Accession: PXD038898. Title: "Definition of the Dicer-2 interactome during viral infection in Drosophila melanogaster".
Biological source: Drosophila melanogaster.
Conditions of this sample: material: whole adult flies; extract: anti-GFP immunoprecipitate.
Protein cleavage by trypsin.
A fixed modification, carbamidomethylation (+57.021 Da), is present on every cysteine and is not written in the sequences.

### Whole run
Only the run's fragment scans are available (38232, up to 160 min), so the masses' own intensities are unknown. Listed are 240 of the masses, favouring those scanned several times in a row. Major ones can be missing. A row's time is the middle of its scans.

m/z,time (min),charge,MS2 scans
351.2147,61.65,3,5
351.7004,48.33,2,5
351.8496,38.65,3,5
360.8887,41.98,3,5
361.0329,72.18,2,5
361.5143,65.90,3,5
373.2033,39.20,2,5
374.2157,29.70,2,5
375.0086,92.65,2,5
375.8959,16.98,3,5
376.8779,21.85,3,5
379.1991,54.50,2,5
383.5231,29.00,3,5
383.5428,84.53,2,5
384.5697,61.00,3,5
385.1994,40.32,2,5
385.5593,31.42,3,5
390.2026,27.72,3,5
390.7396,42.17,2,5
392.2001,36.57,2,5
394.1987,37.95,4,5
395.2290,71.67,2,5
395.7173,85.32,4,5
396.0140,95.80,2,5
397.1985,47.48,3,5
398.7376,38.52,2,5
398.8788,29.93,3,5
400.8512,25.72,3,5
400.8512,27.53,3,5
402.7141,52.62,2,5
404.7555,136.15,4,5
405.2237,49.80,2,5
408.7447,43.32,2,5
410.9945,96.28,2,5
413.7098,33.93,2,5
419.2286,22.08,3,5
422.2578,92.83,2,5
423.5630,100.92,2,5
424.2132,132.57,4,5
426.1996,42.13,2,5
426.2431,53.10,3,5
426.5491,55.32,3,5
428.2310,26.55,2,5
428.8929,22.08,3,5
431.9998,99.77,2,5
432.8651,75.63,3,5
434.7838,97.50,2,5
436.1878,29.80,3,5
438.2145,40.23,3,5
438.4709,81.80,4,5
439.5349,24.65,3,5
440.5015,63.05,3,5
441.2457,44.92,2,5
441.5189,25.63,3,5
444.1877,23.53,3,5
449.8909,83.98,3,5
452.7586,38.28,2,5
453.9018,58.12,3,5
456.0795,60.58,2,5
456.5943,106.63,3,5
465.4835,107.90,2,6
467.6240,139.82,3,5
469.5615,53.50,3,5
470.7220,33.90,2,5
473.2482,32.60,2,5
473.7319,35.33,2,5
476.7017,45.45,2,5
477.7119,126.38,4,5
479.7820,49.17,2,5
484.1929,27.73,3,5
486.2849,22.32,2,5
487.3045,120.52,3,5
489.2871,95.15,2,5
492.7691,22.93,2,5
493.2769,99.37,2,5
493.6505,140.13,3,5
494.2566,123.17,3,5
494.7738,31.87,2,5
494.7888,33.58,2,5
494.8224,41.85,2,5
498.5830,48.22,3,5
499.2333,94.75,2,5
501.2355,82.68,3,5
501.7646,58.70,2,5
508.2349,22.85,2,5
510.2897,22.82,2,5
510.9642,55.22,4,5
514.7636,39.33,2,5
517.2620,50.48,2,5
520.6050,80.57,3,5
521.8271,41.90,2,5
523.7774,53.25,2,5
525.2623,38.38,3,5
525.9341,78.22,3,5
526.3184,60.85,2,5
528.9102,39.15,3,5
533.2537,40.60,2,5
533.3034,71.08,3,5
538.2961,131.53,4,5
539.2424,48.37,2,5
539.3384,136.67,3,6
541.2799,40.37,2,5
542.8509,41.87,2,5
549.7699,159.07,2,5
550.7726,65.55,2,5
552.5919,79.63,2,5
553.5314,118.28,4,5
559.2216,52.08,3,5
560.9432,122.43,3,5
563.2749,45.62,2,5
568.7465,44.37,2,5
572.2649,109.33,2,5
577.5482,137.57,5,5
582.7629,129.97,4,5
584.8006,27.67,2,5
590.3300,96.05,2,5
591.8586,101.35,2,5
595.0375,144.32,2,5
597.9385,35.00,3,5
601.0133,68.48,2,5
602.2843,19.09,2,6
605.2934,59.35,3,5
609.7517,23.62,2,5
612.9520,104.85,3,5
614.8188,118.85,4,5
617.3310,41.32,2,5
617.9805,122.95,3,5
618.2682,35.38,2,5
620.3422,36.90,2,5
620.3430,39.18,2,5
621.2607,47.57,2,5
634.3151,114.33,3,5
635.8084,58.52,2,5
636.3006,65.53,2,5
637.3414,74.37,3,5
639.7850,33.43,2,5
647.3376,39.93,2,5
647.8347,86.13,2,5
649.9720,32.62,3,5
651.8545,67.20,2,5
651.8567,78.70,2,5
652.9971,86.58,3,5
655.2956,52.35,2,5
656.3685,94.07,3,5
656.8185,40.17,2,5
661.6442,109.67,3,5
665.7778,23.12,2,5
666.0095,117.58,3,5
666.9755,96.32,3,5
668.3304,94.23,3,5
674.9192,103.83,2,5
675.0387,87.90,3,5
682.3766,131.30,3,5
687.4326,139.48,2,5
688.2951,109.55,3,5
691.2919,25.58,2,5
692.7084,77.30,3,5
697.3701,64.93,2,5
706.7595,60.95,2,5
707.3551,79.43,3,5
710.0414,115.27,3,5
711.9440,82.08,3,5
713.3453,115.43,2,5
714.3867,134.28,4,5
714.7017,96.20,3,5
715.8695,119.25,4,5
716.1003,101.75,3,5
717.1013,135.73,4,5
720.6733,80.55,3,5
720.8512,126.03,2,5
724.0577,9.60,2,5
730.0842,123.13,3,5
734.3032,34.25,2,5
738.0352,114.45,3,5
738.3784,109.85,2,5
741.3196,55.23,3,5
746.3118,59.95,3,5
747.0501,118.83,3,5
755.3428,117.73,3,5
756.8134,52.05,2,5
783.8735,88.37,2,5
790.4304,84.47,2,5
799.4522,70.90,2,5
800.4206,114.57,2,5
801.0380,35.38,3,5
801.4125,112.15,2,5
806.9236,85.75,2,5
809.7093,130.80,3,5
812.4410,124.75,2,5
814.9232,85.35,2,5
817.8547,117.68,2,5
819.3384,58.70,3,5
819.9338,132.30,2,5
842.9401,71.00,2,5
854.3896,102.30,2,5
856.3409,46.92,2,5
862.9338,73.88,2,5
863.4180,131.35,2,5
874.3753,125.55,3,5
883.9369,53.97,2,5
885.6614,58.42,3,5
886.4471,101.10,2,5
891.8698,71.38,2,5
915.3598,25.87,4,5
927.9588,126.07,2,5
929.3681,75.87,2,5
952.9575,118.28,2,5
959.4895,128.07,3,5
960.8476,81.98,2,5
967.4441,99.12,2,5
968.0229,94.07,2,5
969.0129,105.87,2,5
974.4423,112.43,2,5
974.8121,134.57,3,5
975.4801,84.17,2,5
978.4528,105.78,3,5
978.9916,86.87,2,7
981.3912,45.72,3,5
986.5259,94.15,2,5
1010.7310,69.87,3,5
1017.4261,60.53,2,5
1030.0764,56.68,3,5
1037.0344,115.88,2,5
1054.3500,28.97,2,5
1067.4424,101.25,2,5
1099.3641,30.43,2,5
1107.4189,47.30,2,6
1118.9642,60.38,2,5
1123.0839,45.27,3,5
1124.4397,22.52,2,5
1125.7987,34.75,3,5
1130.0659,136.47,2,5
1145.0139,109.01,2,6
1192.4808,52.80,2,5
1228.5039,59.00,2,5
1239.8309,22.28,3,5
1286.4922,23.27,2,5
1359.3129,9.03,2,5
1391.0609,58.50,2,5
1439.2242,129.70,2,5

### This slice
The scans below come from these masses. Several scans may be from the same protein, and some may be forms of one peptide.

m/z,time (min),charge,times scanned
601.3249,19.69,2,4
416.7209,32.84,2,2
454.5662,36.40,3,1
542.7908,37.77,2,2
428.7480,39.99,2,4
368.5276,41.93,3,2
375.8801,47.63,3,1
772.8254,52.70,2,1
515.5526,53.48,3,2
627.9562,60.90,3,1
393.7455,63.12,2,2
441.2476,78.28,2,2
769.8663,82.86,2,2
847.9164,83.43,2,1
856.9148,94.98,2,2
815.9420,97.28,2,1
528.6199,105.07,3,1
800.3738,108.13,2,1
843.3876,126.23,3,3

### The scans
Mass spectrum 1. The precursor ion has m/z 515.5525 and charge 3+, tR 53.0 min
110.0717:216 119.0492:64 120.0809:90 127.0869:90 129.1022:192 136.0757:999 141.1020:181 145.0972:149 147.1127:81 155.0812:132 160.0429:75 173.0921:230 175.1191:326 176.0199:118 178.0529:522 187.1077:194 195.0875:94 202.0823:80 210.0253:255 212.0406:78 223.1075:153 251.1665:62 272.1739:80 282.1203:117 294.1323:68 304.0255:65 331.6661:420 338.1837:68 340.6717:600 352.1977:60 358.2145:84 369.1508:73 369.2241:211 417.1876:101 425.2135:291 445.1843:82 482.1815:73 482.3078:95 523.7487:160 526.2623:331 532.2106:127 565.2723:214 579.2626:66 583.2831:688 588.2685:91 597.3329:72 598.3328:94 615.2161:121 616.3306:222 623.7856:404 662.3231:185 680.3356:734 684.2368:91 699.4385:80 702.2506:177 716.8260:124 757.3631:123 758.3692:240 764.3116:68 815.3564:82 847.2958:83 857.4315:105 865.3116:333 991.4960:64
Top candidate: YSGHSMSDPGTSYR
Confidence in the match: 0.99
From: Pyruvate dehydrogenase E1 component subunit alpha (Pdha1, Q7KVX1)
Labelled peaks: 175.1191 is y1, 338.1837 is y2, 425.2135 is y3, 526.2623 is y4, 583.2831 is y5, 680.3356 is y6, 340.6717 is y6 2+, 445.1843 is b4, 532.2106 is b5, 865.3116 is b8, 565.2723 is y5-H2O, 662.3231 is y6-H2O, 331.6661 is y6-H2O 2+, 847.2958 is b8-H2O, 223.1075 is a2, 417.1876 is a4, 127.0869 is internal PG-CO, 155.0812 is internal PG, 195.0875 is internal GH, 282.1203 is internal SGH, 369.1508 is internal SGHS, 110.0717 is imm H, 136.0757 is imm Y

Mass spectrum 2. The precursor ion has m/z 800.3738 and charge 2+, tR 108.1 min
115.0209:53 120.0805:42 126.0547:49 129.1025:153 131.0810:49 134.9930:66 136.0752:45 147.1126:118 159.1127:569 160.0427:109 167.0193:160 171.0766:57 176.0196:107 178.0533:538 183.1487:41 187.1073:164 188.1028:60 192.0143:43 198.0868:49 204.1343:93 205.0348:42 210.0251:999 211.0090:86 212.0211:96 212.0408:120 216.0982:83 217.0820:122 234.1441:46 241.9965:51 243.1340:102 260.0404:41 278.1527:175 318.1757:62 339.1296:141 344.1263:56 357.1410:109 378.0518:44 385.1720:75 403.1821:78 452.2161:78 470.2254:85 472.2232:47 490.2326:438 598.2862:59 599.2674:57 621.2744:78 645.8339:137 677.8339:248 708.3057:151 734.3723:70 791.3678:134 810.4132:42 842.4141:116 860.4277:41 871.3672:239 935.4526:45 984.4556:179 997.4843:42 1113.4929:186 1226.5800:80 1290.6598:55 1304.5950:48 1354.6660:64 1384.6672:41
Top candidate: QSGTLEIYSMPDMK
Confidence in the match: 0.99
From: Cleavage and polyadenylation specificity factor subunit 1 (Cpsf160, Q9V726)
Labelled peaks: 147.1126 is y1, 278.1527 is y2, 490.2326 is y4, 621.2744 is y5, 708.3057 is y6, 871.3672 is y7, 984.4556 is y8, 1113.4929 is y9, 1226.5800 is y10, 216.0982 is b2, 129.1025 is y1-H2O, 472.2232 is y4-H2O, 198.0868 is b2-H2O, 357.1410 is b4-NH3, 470.2254 is b5-NH3, 598.2862 is b6-H2O, 599.2674 is b6-NH3, 1304.5950 is b12-H2O, 188.1028 is a2, 791.3678 is precursor-H2O 2+, 344.1263 is internal MPD, 136.0752 is imm Y

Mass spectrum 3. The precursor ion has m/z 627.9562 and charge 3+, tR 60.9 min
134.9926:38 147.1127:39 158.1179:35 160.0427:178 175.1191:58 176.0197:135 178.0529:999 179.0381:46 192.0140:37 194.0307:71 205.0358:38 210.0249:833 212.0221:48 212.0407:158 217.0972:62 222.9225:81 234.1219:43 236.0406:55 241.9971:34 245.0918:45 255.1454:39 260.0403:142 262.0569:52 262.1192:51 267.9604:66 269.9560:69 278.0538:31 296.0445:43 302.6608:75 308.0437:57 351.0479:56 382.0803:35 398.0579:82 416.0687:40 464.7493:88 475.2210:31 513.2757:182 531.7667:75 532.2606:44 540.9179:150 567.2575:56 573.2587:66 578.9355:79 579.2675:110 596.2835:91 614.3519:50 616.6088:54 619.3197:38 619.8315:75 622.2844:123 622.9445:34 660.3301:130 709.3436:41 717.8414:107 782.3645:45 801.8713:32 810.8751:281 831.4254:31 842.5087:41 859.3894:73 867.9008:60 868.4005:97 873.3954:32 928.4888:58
Top candidate: FNGEDKELSEESRGER
Confidence in the match: 0.99
From: Cleavage and polyadenylation specificity factor subunit 1 (Cpsf160, Q9V726)
Labelled peaks: 175.1191 is y1, 302.6608 is y5 2+, 475.2210 is y8 2+, 531.7667 is y9 2+, 596.2835 is y10 2+, 660.3301 is y11 2+, 717.8414 is y12 2+, 782.3645 is y13 2+, 810.8751 is y14 2+, 540.9179 is y14 3+, 867.9008 is y15 2+, 578.9355 is y15 3+, 262.1192 is b2, 801.8713 is y14-H2O 2+, 859.3894 is y15-NH3 2+, 245.0918 is b2-NH3, 234.1219 is a2, 622.2844 is precursor-NH3 3+, 579.2675 is y15 3+ isotope, 868.4005 is y15 2+ isotope

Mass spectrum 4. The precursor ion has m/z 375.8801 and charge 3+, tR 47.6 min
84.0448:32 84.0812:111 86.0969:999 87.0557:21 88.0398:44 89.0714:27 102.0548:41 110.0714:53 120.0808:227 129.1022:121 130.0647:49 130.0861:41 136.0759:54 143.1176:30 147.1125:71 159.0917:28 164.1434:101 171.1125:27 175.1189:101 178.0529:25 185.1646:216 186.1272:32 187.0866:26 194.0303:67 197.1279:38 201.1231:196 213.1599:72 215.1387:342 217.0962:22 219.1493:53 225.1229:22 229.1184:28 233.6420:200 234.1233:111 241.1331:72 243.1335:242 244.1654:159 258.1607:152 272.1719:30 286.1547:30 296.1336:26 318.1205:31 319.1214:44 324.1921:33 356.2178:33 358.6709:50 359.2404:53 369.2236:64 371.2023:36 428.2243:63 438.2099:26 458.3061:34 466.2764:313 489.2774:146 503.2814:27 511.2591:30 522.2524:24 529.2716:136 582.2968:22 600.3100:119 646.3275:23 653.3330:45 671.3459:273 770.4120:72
Top candidate: IELVAATGHSK
Confidence in the match: 0.99
From: Cleavage and polyadenylation specificity factor subunit 1 (Cpsf160, Q9V726)
Labelled peaks: 147.1125 is y1, 371.2023 is y3, 428.2243 is y4, 529.2716 is y5, 600.3100 is y6, 671.3459 is y7, 770.4120 is y8, 243.1335 is b2, 356.2178 is b3, 129.1022 is y1-H2O, 130.0861 is y1-NH3, 511.2591 is y5-H2O, 582.2968 is y6-H2O, 653.3330 is y7-H2O, 225.1229 is b2-H2O, 215.1387 is a2, 143.1176 is internal VA-CO, 171.1125 is internal VA, 185.1646 is internal LV-CO, 213.1599 is internal LV, 296.1336 is internal TGH, 84.0448 is imm E-H2O, 84.0812 is imm K-NH3, 86.0969 is imm L/I, 102.0548 is imm E, 110.0714 is imm H

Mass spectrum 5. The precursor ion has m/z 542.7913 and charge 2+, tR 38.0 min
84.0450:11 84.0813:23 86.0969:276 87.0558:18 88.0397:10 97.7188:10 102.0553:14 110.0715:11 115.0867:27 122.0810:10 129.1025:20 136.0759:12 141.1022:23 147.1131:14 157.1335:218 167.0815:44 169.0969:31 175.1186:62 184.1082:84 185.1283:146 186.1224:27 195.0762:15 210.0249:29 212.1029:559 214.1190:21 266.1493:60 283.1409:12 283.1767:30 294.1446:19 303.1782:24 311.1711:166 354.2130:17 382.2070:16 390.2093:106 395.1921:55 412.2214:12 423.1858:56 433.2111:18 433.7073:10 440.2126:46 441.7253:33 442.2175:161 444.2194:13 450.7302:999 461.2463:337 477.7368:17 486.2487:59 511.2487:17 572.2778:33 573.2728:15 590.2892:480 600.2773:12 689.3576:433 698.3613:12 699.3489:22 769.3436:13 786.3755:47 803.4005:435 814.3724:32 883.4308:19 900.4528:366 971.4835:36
Top candidate: IAPNVEASQR
Confidence in the match: 0.99
From: Cleavage and polyadenylation specificity factor subunit 1 (Cpsf160, Q9V726)
Labelled peaks: 175.1186 is y1, 303.1782 is y2, 390.2093 is y3, 461.2463 is y4, 590.2892 is y5, 689.3576 is y6, 803.4005 is y7, 900.4528 is y8, 450.7302 is y8 2+, 971.4835 is y9, 486.2487 is y9 2+, 185.1283 is b2, 444.2194 is y4-NH3, 572.2778 is y5-H2O, 786.3755 is y7-NH3, 883.4308 is y8-NH3, 441.7253 is y8-H2O 2+, 442.2175 is y8-NH3 2+, 477.7368 is y9-NH3 2+, 157.1335 is a2, 141.1022 is internal AP-CO, 169.0969 is internal AP, 184.1082 is internal PN-CO, 186.1224 is internal NV-CO, 212.1029 is internal PN, 214.1190 is internal NV, 283.1409 is internal APN, 311.1711 is internal PNV, 382.2070 is internal APNV, 440.2126 is internal PNVE, 511.2487 is internal PNVEA, 84.0450 is imm E-H2O, 86.0969 is imm L/I, 87.0558 is imm N, 102.0553 is imm E

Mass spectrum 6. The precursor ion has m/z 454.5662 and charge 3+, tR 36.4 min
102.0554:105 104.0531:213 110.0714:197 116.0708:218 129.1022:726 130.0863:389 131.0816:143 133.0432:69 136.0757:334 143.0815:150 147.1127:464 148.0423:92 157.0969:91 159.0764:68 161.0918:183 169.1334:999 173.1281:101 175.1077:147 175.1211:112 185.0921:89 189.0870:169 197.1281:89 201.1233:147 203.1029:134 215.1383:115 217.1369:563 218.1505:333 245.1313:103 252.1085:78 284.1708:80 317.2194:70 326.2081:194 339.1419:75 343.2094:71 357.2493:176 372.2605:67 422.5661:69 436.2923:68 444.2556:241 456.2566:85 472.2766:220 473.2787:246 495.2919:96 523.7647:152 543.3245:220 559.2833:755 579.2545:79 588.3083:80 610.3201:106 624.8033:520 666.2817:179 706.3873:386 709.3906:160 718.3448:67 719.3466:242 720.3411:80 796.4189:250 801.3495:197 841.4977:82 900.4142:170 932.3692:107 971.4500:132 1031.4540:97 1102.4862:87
Top candidate: LMANSERNEVAK
Confidence in the match: 0.99
From: Cleavage and polyadenylation specificity factor subunit 1 (Cpsf160, Q9V726)
Labelled peaks: 147.1127 is y1, 218.1505 is y2, 317.2194 is y3, 523.7647 is y9 2+, 559.2833 is y10 2+, 624.8033 is y11 2+, 245.1313 is b2, 129.1022 is y1-H2O, 130.0863 is y1-NH3, 201.1233 is y2-NH3, 217.1369 is a2, 102.0554 is imm E, 104.0531 is imm M

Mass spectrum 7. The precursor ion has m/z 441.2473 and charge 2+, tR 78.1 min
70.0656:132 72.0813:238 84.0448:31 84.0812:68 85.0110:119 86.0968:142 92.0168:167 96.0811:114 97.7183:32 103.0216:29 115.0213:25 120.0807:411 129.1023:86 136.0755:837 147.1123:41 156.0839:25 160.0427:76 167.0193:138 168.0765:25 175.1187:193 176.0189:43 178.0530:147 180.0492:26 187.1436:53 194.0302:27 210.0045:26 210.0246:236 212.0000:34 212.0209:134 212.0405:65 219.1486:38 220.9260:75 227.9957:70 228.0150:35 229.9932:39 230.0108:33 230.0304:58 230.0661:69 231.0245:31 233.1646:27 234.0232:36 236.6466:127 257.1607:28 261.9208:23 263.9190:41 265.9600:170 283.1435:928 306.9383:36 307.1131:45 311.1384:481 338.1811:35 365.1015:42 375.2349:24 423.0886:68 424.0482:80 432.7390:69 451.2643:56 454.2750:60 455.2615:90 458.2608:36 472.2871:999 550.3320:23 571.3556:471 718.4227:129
Top candidate: YFVPTVR
Confidence in the match: 0.99
From: Cleavage and polyadenylation specificity factor subunit 1 (Cpsf160, Q9V726)
Labelled peaks: 175.1187 is y1, 375.2349 is y3, 472.2871 is y4, 236.6466 is y4 2+, 571.3556 is y5, 718.4227 is y6, 311.1384 is b2, 257.1607 is y2-NH3, 454.2750 is y4-H2O, 455.2615 is y4-NH3, 283.1435 is a2, 70.0656 is imm P, 72.0813 is imm V, 120.0807 is imm F, 136.0755 is imm Y

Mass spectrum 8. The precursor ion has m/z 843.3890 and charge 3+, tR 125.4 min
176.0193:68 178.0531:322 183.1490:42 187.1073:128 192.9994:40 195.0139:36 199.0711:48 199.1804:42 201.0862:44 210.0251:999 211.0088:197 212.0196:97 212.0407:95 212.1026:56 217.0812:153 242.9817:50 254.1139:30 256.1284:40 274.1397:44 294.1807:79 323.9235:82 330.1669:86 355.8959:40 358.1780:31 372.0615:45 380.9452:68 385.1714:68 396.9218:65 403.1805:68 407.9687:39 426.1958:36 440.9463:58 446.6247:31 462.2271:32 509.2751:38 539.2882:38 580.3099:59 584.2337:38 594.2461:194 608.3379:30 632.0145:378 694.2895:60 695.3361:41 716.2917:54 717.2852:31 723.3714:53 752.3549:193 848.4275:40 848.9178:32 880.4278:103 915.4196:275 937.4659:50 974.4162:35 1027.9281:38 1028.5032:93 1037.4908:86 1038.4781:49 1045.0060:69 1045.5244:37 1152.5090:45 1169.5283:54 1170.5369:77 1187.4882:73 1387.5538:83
Top candidate: AEPNMKVEDEEDLLYGDAGSAFK
Confidence in the match: 0.90
From: Cleavage and polyadenylation specificity factor subunit 1 (Cpsf160, Q9V726)
Labelled peaks: 294.1807 is y2, 509.2751 is y5, 580.3099 is y6, 695.3361 is y7, 752.3549 is y8, 915.4196 is y9, 1028.5032 is y10, 201.0862 is b2, 1387.5538 is b12, 694.2895 is b12 2+

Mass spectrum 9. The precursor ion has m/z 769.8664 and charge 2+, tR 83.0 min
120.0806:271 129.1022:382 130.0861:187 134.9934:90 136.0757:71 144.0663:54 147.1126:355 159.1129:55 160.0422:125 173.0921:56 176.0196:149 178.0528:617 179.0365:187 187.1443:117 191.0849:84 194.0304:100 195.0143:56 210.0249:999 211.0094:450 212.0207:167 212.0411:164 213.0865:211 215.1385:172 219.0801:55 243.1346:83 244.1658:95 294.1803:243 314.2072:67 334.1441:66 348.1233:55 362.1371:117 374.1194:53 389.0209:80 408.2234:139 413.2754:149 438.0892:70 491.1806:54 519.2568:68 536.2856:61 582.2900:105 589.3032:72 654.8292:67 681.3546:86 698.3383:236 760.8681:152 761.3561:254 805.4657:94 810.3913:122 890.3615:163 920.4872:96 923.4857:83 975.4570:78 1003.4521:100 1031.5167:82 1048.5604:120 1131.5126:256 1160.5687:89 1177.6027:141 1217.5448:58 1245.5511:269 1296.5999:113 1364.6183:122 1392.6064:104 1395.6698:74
Top candidate: IEDEELEVYGSGAK
Confidence in the match: 0.90
From: Cleavage and polyadenylation specificity factor subunit 1 (Cpsf160, Q9V726)
Labelled peaks: 147.1126 is y1, 582.2900 is y6, 681.3546 is y7, 810.3913 is y8, 923.4857 is y9, 1296.5999 is y12, 243.1346 is b2, 1392.6064 is b13, 129.1022 is y1-H2O, 130.0861 is y1-NH3, 215.1385 is a2, 1364.6183 is a13, 760.8681 is precursor-H2O 2+, 761.3561 is precursor-NH3 2+, 136.0757 is imm Y

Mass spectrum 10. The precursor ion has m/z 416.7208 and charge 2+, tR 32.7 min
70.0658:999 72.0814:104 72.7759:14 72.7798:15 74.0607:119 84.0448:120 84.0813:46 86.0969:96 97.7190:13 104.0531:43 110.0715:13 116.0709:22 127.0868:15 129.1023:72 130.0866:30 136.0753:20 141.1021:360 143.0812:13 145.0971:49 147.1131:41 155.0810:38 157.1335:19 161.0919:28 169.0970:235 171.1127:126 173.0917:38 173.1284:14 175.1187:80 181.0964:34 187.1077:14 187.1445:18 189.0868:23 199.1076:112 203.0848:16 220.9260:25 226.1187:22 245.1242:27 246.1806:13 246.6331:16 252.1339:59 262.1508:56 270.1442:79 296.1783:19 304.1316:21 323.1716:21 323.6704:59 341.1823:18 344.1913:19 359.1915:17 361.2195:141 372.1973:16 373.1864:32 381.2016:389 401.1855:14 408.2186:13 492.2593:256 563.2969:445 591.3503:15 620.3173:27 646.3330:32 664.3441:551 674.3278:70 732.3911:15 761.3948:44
Top candidate: APTAMVSR
Confidence in the match: 0.99
From: Cleavage and polyadenylation specificity factor subunit 1 (Cpsf160, Q9V726)
Labelled peaks: 175.1187 is y1, 262.1508 is y2, 361.2195 is y3, 492.2593 is y4, 246.6331 is y4 2+, 563.2969 is y5, 664.3441 is y6, 761.3948 is y7, 381.2016 is y7 2+, 169.0970 is b2, 270.1442 is b3, 341.1823 is b4, 245.1242 is y2-NH3, 344.1913 is y3-NH3, 646.3330 is y6-H2O, 323.6704 is y6-H2O 2+, 372.1973 is y7-H2O 2+, 252.1339 is b3-H2O, 323.1716 is b4-H2O, 141.1021 is a2, 145.0971 is internal TA-CO, 155.0810 is internal TA-H2O, 171.1127 is internal PT-CO, 173.0917 is internal TA, 181.0964 is internal PT-H2O, 187.1077 is internal VS, 199.1076 is internal PT, 203.0848 is internal AM, 304.1316 is internal TAM, 401.1855 is internal PTAM, 70.0658 is imm P, 72.0814 is imm V, 74.0607 is imm T, 104.0531 is imm M

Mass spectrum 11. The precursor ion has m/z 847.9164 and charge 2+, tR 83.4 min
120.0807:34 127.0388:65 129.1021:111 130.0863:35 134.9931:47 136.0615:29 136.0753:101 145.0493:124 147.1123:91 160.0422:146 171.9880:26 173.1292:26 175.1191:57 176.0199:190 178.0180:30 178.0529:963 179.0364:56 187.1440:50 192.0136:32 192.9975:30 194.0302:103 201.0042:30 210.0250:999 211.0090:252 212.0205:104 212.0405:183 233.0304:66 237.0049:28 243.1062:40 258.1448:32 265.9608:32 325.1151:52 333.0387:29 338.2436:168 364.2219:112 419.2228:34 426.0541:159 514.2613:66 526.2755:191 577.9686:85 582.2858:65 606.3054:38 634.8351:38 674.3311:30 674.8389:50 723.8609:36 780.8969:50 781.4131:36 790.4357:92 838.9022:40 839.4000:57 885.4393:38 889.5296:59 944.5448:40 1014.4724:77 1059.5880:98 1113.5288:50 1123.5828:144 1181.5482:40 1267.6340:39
Top candidate: RIEDEELEVYGSGAK
Confidence in the match: 0.90
From: Cleavage and polyadenylation specificity factor subunit 1 (Cpsf160, Q9V726)
Labelled peaks: 147.1123 is y1, 419.2228 is y5, 582.2858 is y6, 1181.5482 is y11, 514.2613 is b4, 885.4393 is b7, 1014.4724 is b8, 1113.5288 is b9, 129.1021 is y1-H2O, 130.0863 is y1-NH3, 258.1448 is y3-NH3, 838.9022 is precursor-H2O 2+, 839.4000 is precursor-NH3 2+, 136.0753 is imm Y

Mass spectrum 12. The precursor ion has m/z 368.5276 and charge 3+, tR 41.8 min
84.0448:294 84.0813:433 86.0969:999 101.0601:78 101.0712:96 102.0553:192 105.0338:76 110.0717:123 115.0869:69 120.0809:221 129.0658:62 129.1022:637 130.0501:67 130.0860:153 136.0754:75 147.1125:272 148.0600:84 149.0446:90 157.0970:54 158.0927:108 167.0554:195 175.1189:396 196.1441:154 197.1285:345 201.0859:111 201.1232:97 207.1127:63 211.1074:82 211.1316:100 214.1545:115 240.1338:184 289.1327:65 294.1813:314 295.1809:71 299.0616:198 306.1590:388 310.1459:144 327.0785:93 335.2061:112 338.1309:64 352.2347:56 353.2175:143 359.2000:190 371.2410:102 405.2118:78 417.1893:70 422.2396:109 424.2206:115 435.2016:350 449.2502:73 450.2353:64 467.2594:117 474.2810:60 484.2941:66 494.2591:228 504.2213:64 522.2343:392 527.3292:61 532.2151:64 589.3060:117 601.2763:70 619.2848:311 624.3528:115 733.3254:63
Top candidate: QKLNPSEMR via the M+1 peak
Confidence in the match: 0.99
From: Cleavage and polyadenylation specificity factor subunit 1 (Cpsf160, Q9V726)
Labelled peaks: 175.1189 is y1, 306.1590 is y2, 435.2016 is y3, 522.2343 is y4, 619.2848 is y5, 310.1459 is y5 2+, 733.3254 is y6, 484.2941 is b4, 158.0927 is y1-NH3, 289.1327 is y2-NH3, 417.1893 is y3-H2O, 504.2213 is y4-H2O, 601.2763 is y5-H2O, 240.1338 is b2-NH3, 120.0809 is b2-H2O 2+, 352.2347 is b3-H2O, 353.2175 is b3-NH3, 467.2594 is b4-NH3, 101.0712 is a1, 84.0448 is imm E-H2O, 84.0813 is imm K-NH3, 86.0969 is imm L/I, 102.0553 is imm E

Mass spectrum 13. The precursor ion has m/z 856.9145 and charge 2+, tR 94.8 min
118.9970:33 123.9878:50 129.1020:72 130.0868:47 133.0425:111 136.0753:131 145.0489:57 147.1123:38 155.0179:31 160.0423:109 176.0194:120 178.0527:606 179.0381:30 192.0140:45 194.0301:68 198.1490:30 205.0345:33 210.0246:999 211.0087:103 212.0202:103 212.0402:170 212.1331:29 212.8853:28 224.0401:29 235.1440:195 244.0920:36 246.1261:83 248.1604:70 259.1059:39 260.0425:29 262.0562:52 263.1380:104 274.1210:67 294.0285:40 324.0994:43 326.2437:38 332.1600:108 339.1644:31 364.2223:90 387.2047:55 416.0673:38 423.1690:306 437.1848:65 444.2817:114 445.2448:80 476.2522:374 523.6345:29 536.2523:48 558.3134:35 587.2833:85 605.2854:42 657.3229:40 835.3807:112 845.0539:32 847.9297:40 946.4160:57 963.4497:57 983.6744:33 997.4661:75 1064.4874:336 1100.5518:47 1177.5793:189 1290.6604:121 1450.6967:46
Top candidate: VYCLITQTEEPMTK
Confidence in the match: 0.99
From: Cleavage and polyadenylation specificity factor subunit 1 (Cpsf160, Q9V726)
Labelled peaks: 147.1123 is y1, 248.1604 is y2, 476.2522 is y4, 605.2854 is y5, 835.3807 is y7, 963.4497 is y8, 1064.4874 is y9, 1177.5793 is y10, 1290.6604 is y11, 1450.6967 is y12, 263.1380 is b2, 423.1690 is b3, 536.2523 is b4, 129.1020 is y1-H2O, 130.0868 is y1-NH3, 587.2833 is y5-H2O, 946.4160 is y8-NH3, 235.1440 is a2, 387.2047 is internal CLI, 437.1848 is internal YCL, 133.0425 is imm C(cam), 136.0753 is imm Y

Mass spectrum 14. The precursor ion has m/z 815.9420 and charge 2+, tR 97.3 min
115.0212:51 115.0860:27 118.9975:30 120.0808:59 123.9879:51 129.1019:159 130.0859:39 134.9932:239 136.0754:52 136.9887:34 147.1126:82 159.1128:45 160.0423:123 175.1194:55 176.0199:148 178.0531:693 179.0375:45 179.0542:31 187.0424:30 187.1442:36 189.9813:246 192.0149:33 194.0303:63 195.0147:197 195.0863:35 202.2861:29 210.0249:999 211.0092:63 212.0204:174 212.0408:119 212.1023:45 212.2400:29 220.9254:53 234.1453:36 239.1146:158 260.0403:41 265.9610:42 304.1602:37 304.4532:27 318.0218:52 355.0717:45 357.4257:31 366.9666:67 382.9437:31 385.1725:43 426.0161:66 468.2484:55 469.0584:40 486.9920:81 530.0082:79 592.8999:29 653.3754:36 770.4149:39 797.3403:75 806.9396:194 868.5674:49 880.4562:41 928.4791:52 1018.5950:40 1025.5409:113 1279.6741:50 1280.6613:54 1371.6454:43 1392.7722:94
Top candidate: HTISSSPAVVAISAYK
Confidence in the match: 0.90
From: Cleavage and polyadenylation specificity factor subunit 1 (Cpsf160, Q9V726)
Labelled peaks: 147.1126 is y1, 468.2484 is y4, 1018.5950 is y10, 1279.6741 is y13, 1392.7722 is y14, 239.1146 is b2, 880.4562 is b9, 129.1019 is y1-H2O, 130.0859 is y1-NH3, 806.9396 is precursor-H2O 2+, 136.0754 is imm Y

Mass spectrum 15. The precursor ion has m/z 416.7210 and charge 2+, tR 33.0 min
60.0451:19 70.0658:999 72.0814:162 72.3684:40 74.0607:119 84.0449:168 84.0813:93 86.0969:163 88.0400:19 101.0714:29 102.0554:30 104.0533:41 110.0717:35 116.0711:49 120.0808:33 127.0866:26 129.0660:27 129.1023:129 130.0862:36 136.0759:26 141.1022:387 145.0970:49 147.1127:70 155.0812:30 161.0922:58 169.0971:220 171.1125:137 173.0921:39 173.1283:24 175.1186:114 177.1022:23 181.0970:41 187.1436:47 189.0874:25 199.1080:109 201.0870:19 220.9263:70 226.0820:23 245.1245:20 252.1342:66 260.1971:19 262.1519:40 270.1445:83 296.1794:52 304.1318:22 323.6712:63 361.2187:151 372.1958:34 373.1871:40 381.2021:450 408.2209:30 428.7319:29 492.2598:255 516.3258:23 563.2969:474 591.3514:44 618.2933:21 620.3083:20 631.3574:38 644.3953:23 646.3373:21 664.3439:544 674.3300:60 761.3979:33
The same precursor as scan 10 and at about the same time. The peaks in common include that scan's y1, y2, y3, y4, y5, y6, y7 and y7 2+.
Top candidate: APTAMVSR
Confidence in the match: 0.99
From: Cleavage and polyadenylation specificity factor subunit 1 (Cpsf160, Q9V726)
Labelled peaks: 175.1186 is y1, 262.1519 is y2, 361.2187 is y3, 492.2598 is y4, 563.2969 is y5, 664.3439 is y6, 761.3979 is y7, 381.2021 is y7 2+, 169.0971 is b2, 270.1445 is b3, 245.1245 is y2-NH3, 646.3373 is y6-H2O, 323.6712 is y6-H2O 2+, 372.1958 is y7-H2O 2+, 252.1342 is b3-H2O, 141.1022 is a2, 145.0970 is internal TA-CO, 155.0812 is internal TA-H2O, 171.1125 is internal PT-CO, 173.0921 is internal TA, 181.0970 is internal PT-H2O, 199.1080 is internal PT, 304.1318 is internal TAM, 60.0451 is imm S, 70.0658 is imm P, 72.0814 is imm V, 74.0607 is imm T, 104.0533 is imm M

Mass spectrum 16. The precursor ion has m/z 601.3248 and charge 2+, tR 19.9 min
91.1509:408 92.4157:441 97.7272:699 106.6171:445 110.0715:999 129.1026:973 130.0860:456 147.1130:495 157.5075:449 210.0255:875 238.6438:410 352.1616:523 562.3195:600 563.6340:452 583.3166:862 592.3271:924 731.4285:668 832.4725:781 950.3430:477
Top candidate: unassigned

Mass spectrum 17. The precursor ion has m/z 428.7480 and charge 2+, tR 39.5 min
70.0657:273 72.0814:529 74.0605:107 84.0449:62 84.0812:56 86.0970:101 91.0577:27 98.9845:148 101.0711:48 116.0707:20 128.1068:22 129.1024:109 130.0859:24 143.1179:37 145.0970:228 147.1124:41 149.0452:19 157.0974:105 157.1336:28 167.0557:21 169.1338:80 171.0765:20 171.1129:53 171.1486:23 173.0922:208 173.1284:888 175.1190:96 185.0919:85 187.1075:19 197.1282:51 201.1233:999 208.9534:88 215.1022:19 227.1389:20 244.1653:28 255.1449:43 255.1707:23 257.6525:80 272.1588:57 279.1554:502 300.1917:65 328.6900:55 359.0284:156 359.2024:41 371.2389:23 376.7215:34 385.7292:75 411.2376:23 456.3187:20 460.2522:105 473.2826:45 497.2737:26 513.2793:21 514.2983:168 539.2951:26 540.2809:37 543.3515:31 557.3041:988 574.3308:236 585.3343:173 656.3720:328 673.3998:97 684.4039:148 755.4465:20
Top candidate: TVVPTSPR
Confidence in the match: 0.99
From: GEO09379p1 (Dmel\CG32388, Q8T0J9)
Labelled peaks: 175.1190 is y1, 359.2024 is y3, 460.2522 is y4, 557.3041 is y5, 279.1554 is y5 2+, 656.3720 is y6, 328.6900 is y6 2+, 755.4465 is y7, 201.1233 is b2, 300.1917 is b3, 255.1449 is y2-NH3, 539.2951 is y5-H2O, 540.2809 is y5-NH3, 74.0605 is a1, 173.1284 is a2, 157.0974 is internal SP-CO, 169.1338 is internal VP-CO, 185.0919 is internal SP, 197.1282 is internal VP, 70.0657 is imm P, 72.0814 is imm V

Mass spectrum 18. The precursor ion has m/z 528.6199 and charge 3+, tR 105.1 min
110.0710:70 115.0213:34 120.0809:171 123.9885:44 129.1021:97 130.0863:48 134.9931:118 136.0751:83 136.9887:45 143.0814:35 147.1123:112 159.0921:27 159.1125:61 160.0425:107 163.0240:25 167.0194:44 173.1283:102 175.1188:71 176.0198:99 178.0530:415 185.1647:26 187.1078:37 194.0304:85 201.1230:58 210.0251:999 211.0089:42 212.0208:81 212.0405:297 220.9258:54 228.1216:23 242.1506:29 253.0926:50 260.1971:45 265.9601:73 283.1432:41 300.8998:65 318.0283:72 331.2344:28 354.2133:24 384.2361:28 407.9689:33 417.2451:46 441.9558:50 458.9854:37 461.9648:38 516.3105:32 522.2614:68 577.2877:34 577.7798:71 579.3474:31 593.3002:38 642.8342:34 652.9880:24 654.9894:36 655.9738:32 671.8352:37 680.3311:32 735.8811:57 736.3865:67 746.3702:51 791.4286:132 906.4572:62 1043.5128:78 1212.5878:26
Top candidate: LSVLQHDPDTFALK
Confidence in the match: 0.99
From: Cleavage and polyadenylation specificity factor subunit 1 (Cpsf160, Q9V726)
Labelled peaks: 147.1123 is y1, 260.1971 is y2, 331.2344 is y3, 579.3474 is y5, 791.4286 is y7, 906.4572 is y8, 1043.5128 is y9, 522.2614 is y9 2+, 642.8342 is y11 2+, 735.8811 is y13 2+, 201.1230 is b2, 129.1021 is y1-H2O, 130.0863 is y1-NH3, 577.2877 is y10-H2O 2+, 577.7798 is y10-NH3 2+, 173.1283 is a2, 110.0710 is imm H, 120.0809 is imm F, 736.3865 is y13 2+ isotope

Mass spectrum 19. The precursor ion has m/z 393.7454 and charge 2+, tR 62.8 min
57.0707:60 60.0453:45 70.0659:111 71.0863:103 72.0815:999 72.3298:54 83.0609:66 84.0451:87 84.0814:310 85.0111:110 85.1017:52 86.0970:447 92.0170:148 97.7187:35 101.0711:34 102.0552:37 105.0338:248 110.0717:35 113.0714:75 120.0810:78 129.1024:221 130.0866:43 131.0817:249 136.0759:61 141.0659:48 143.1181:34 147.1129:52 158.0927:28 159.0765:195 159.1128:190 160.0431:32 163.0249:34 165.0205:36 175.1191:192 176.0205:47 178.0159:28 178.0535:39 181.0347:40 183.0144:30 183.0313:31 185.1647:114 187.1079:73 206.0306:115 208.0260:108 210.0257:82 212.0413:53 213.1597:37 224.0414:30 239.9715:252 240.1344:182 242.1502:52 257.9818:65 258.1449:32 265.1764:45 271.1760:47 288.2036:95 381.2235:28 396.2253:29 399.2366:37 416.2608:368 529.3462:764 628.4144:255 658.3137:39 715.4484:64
Top candidate: ASVLQLR
Confidence in the match: 0.99
From: Cleavage and polyadenylation specificity factor subunit 1 (Cpsf160, Q9V726) (or a close relative)
Labelled peaks: 175.1191 is y1, 288.2036 is y2, 416.2608 is y3, 529.3462 is y4, 265.1764 is y4 2+, 628.4144 is y5, 715.4484 is y6, 159.0765 is b2, 258.1449 is b3, 158.0927 is y1-NH3, 271.1760 is y2-NH3, 399.2366 is y3-NH3, 141.0659 is b2-H2O, 240.1344 is b3-H2O, 131.0817 is a2, 159.1128 is internal SV-CO, 185.1647 is internal VL-CO, 187.1079 is internal SV, 213.1597 is internal VL, 242.1502 is internal LQ, 60.0453 is imm S, 72.0815 is imm V, 84.0451 is imm Q-NH3, 86.0970 is imm L/I, 101.0711 is imm Q

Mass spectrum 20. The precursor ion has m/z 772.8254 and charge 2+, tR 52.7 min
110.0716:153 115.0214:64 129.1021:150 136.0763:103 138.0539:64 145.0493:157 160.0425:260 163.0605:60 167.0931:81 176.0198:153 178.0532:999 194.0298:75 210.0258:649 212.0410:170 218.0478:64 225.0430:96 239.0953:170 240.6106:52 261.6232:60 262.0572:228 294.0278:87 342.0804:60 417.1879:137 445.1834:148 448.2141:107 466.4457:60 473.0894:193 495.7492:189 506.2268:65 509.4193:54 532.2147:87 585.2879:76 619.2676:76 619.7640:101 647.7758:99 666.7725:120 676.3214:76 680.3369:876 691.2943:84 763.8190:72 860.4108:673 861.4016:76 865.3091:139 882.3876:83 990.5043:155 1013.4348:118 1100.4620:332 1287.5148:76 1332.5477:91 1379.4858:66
The same neutral mass as scan 1, in a different charge state and at about the same time. Recurring here: that scan's b4, b5, b8 and y6.
Top candidate: YSGHSMSDPGTSYR
Confidence in the match: 0.99
From: Pyruvate dehydrogenase E1 component subunit alpha (Pdha1, Q7KVX1)
Labelled peaks: 680.3369 is y6, 882.3876 is y8, 1013.4348 is y9, 1100.4620 is y10, 619.2676 is y11 2+, 647.7758 is y12 2+, 691.2943 is y13 2+, 445.1834 is b4, 532.2147 is b5, 865.3091 is b8, 417.1879 is a4, 763.8190 is precursor-H2O 2+, 506.2268 is internal PGTSY, 110.0716 is imm H, 136.0763 is imm Y, 619.7640 is y11 2+ isotope

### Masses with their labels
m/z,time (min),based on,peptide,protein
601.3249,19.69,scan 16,unknown,-
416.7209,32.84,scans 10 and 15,APTAMVSR,Cpsf160
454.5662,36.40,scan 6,LMANSERNEVAK,Cpsf160
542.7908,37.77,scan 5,IAPNVEASQR,Cpsf160
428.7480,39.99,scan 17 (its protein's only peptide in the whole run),TVVPTSPR,GEO09379p1 (Q8T0J9) (rests on one peptide)
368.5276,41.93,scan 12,QKLNPSEMR via the M+1 peak,Cpsf160
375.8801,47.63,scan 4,IELVAATGHSK,Cpsf160
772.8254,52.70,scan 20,YSGHSMSDPGTSYR,Pdha1
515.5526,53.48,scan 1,YSGHSMSDPGTSYR,Pdha1
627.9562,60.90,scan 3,FNGEDKELSEESRGER,Cpsf160
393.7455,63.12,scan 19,ASVLQLR,Cpsf160 (or a close relative)
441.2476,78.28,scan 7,YFVPTVR,Cpsf160
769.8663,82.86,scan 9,IEDEELEVYGSGAK,Cpsf160
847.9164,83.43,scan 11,RIEDEELEVYGSGAK,Cpsf160
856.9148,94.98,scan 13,VYCLITQTEEPMTK,Cpsf160
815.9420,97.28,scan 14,HTISSSPAVVAISAYK,Cpsf160
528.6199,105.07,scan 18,LSVLQHDPDTFALK,Cpsf160
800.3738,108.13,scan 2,QSGTLEIYSMPDMK,Cpsf160
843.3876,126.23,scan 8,AEPNMKVEDEEDLLYGDAGSAFK,Cpsf160

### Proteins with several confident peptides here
- Scans 2, 3, 4, 5, 6, 7, 8, 9, 10, 11, 12, 13, 14, 15, 18 and 19: 15 peptides of Cleavage and polyadenylation specificity factor subunit 1 (Cpsf160, Q9V726). These scans cover residues 43-61, 105-118, 138-144, 186-193, 459-480, 526-536, 692-707, 740-762, 799-812, 1046-1059, 1063-1078 and 1421-1432 of its 1455 residues. 1 of the peptides could also come from a close relative.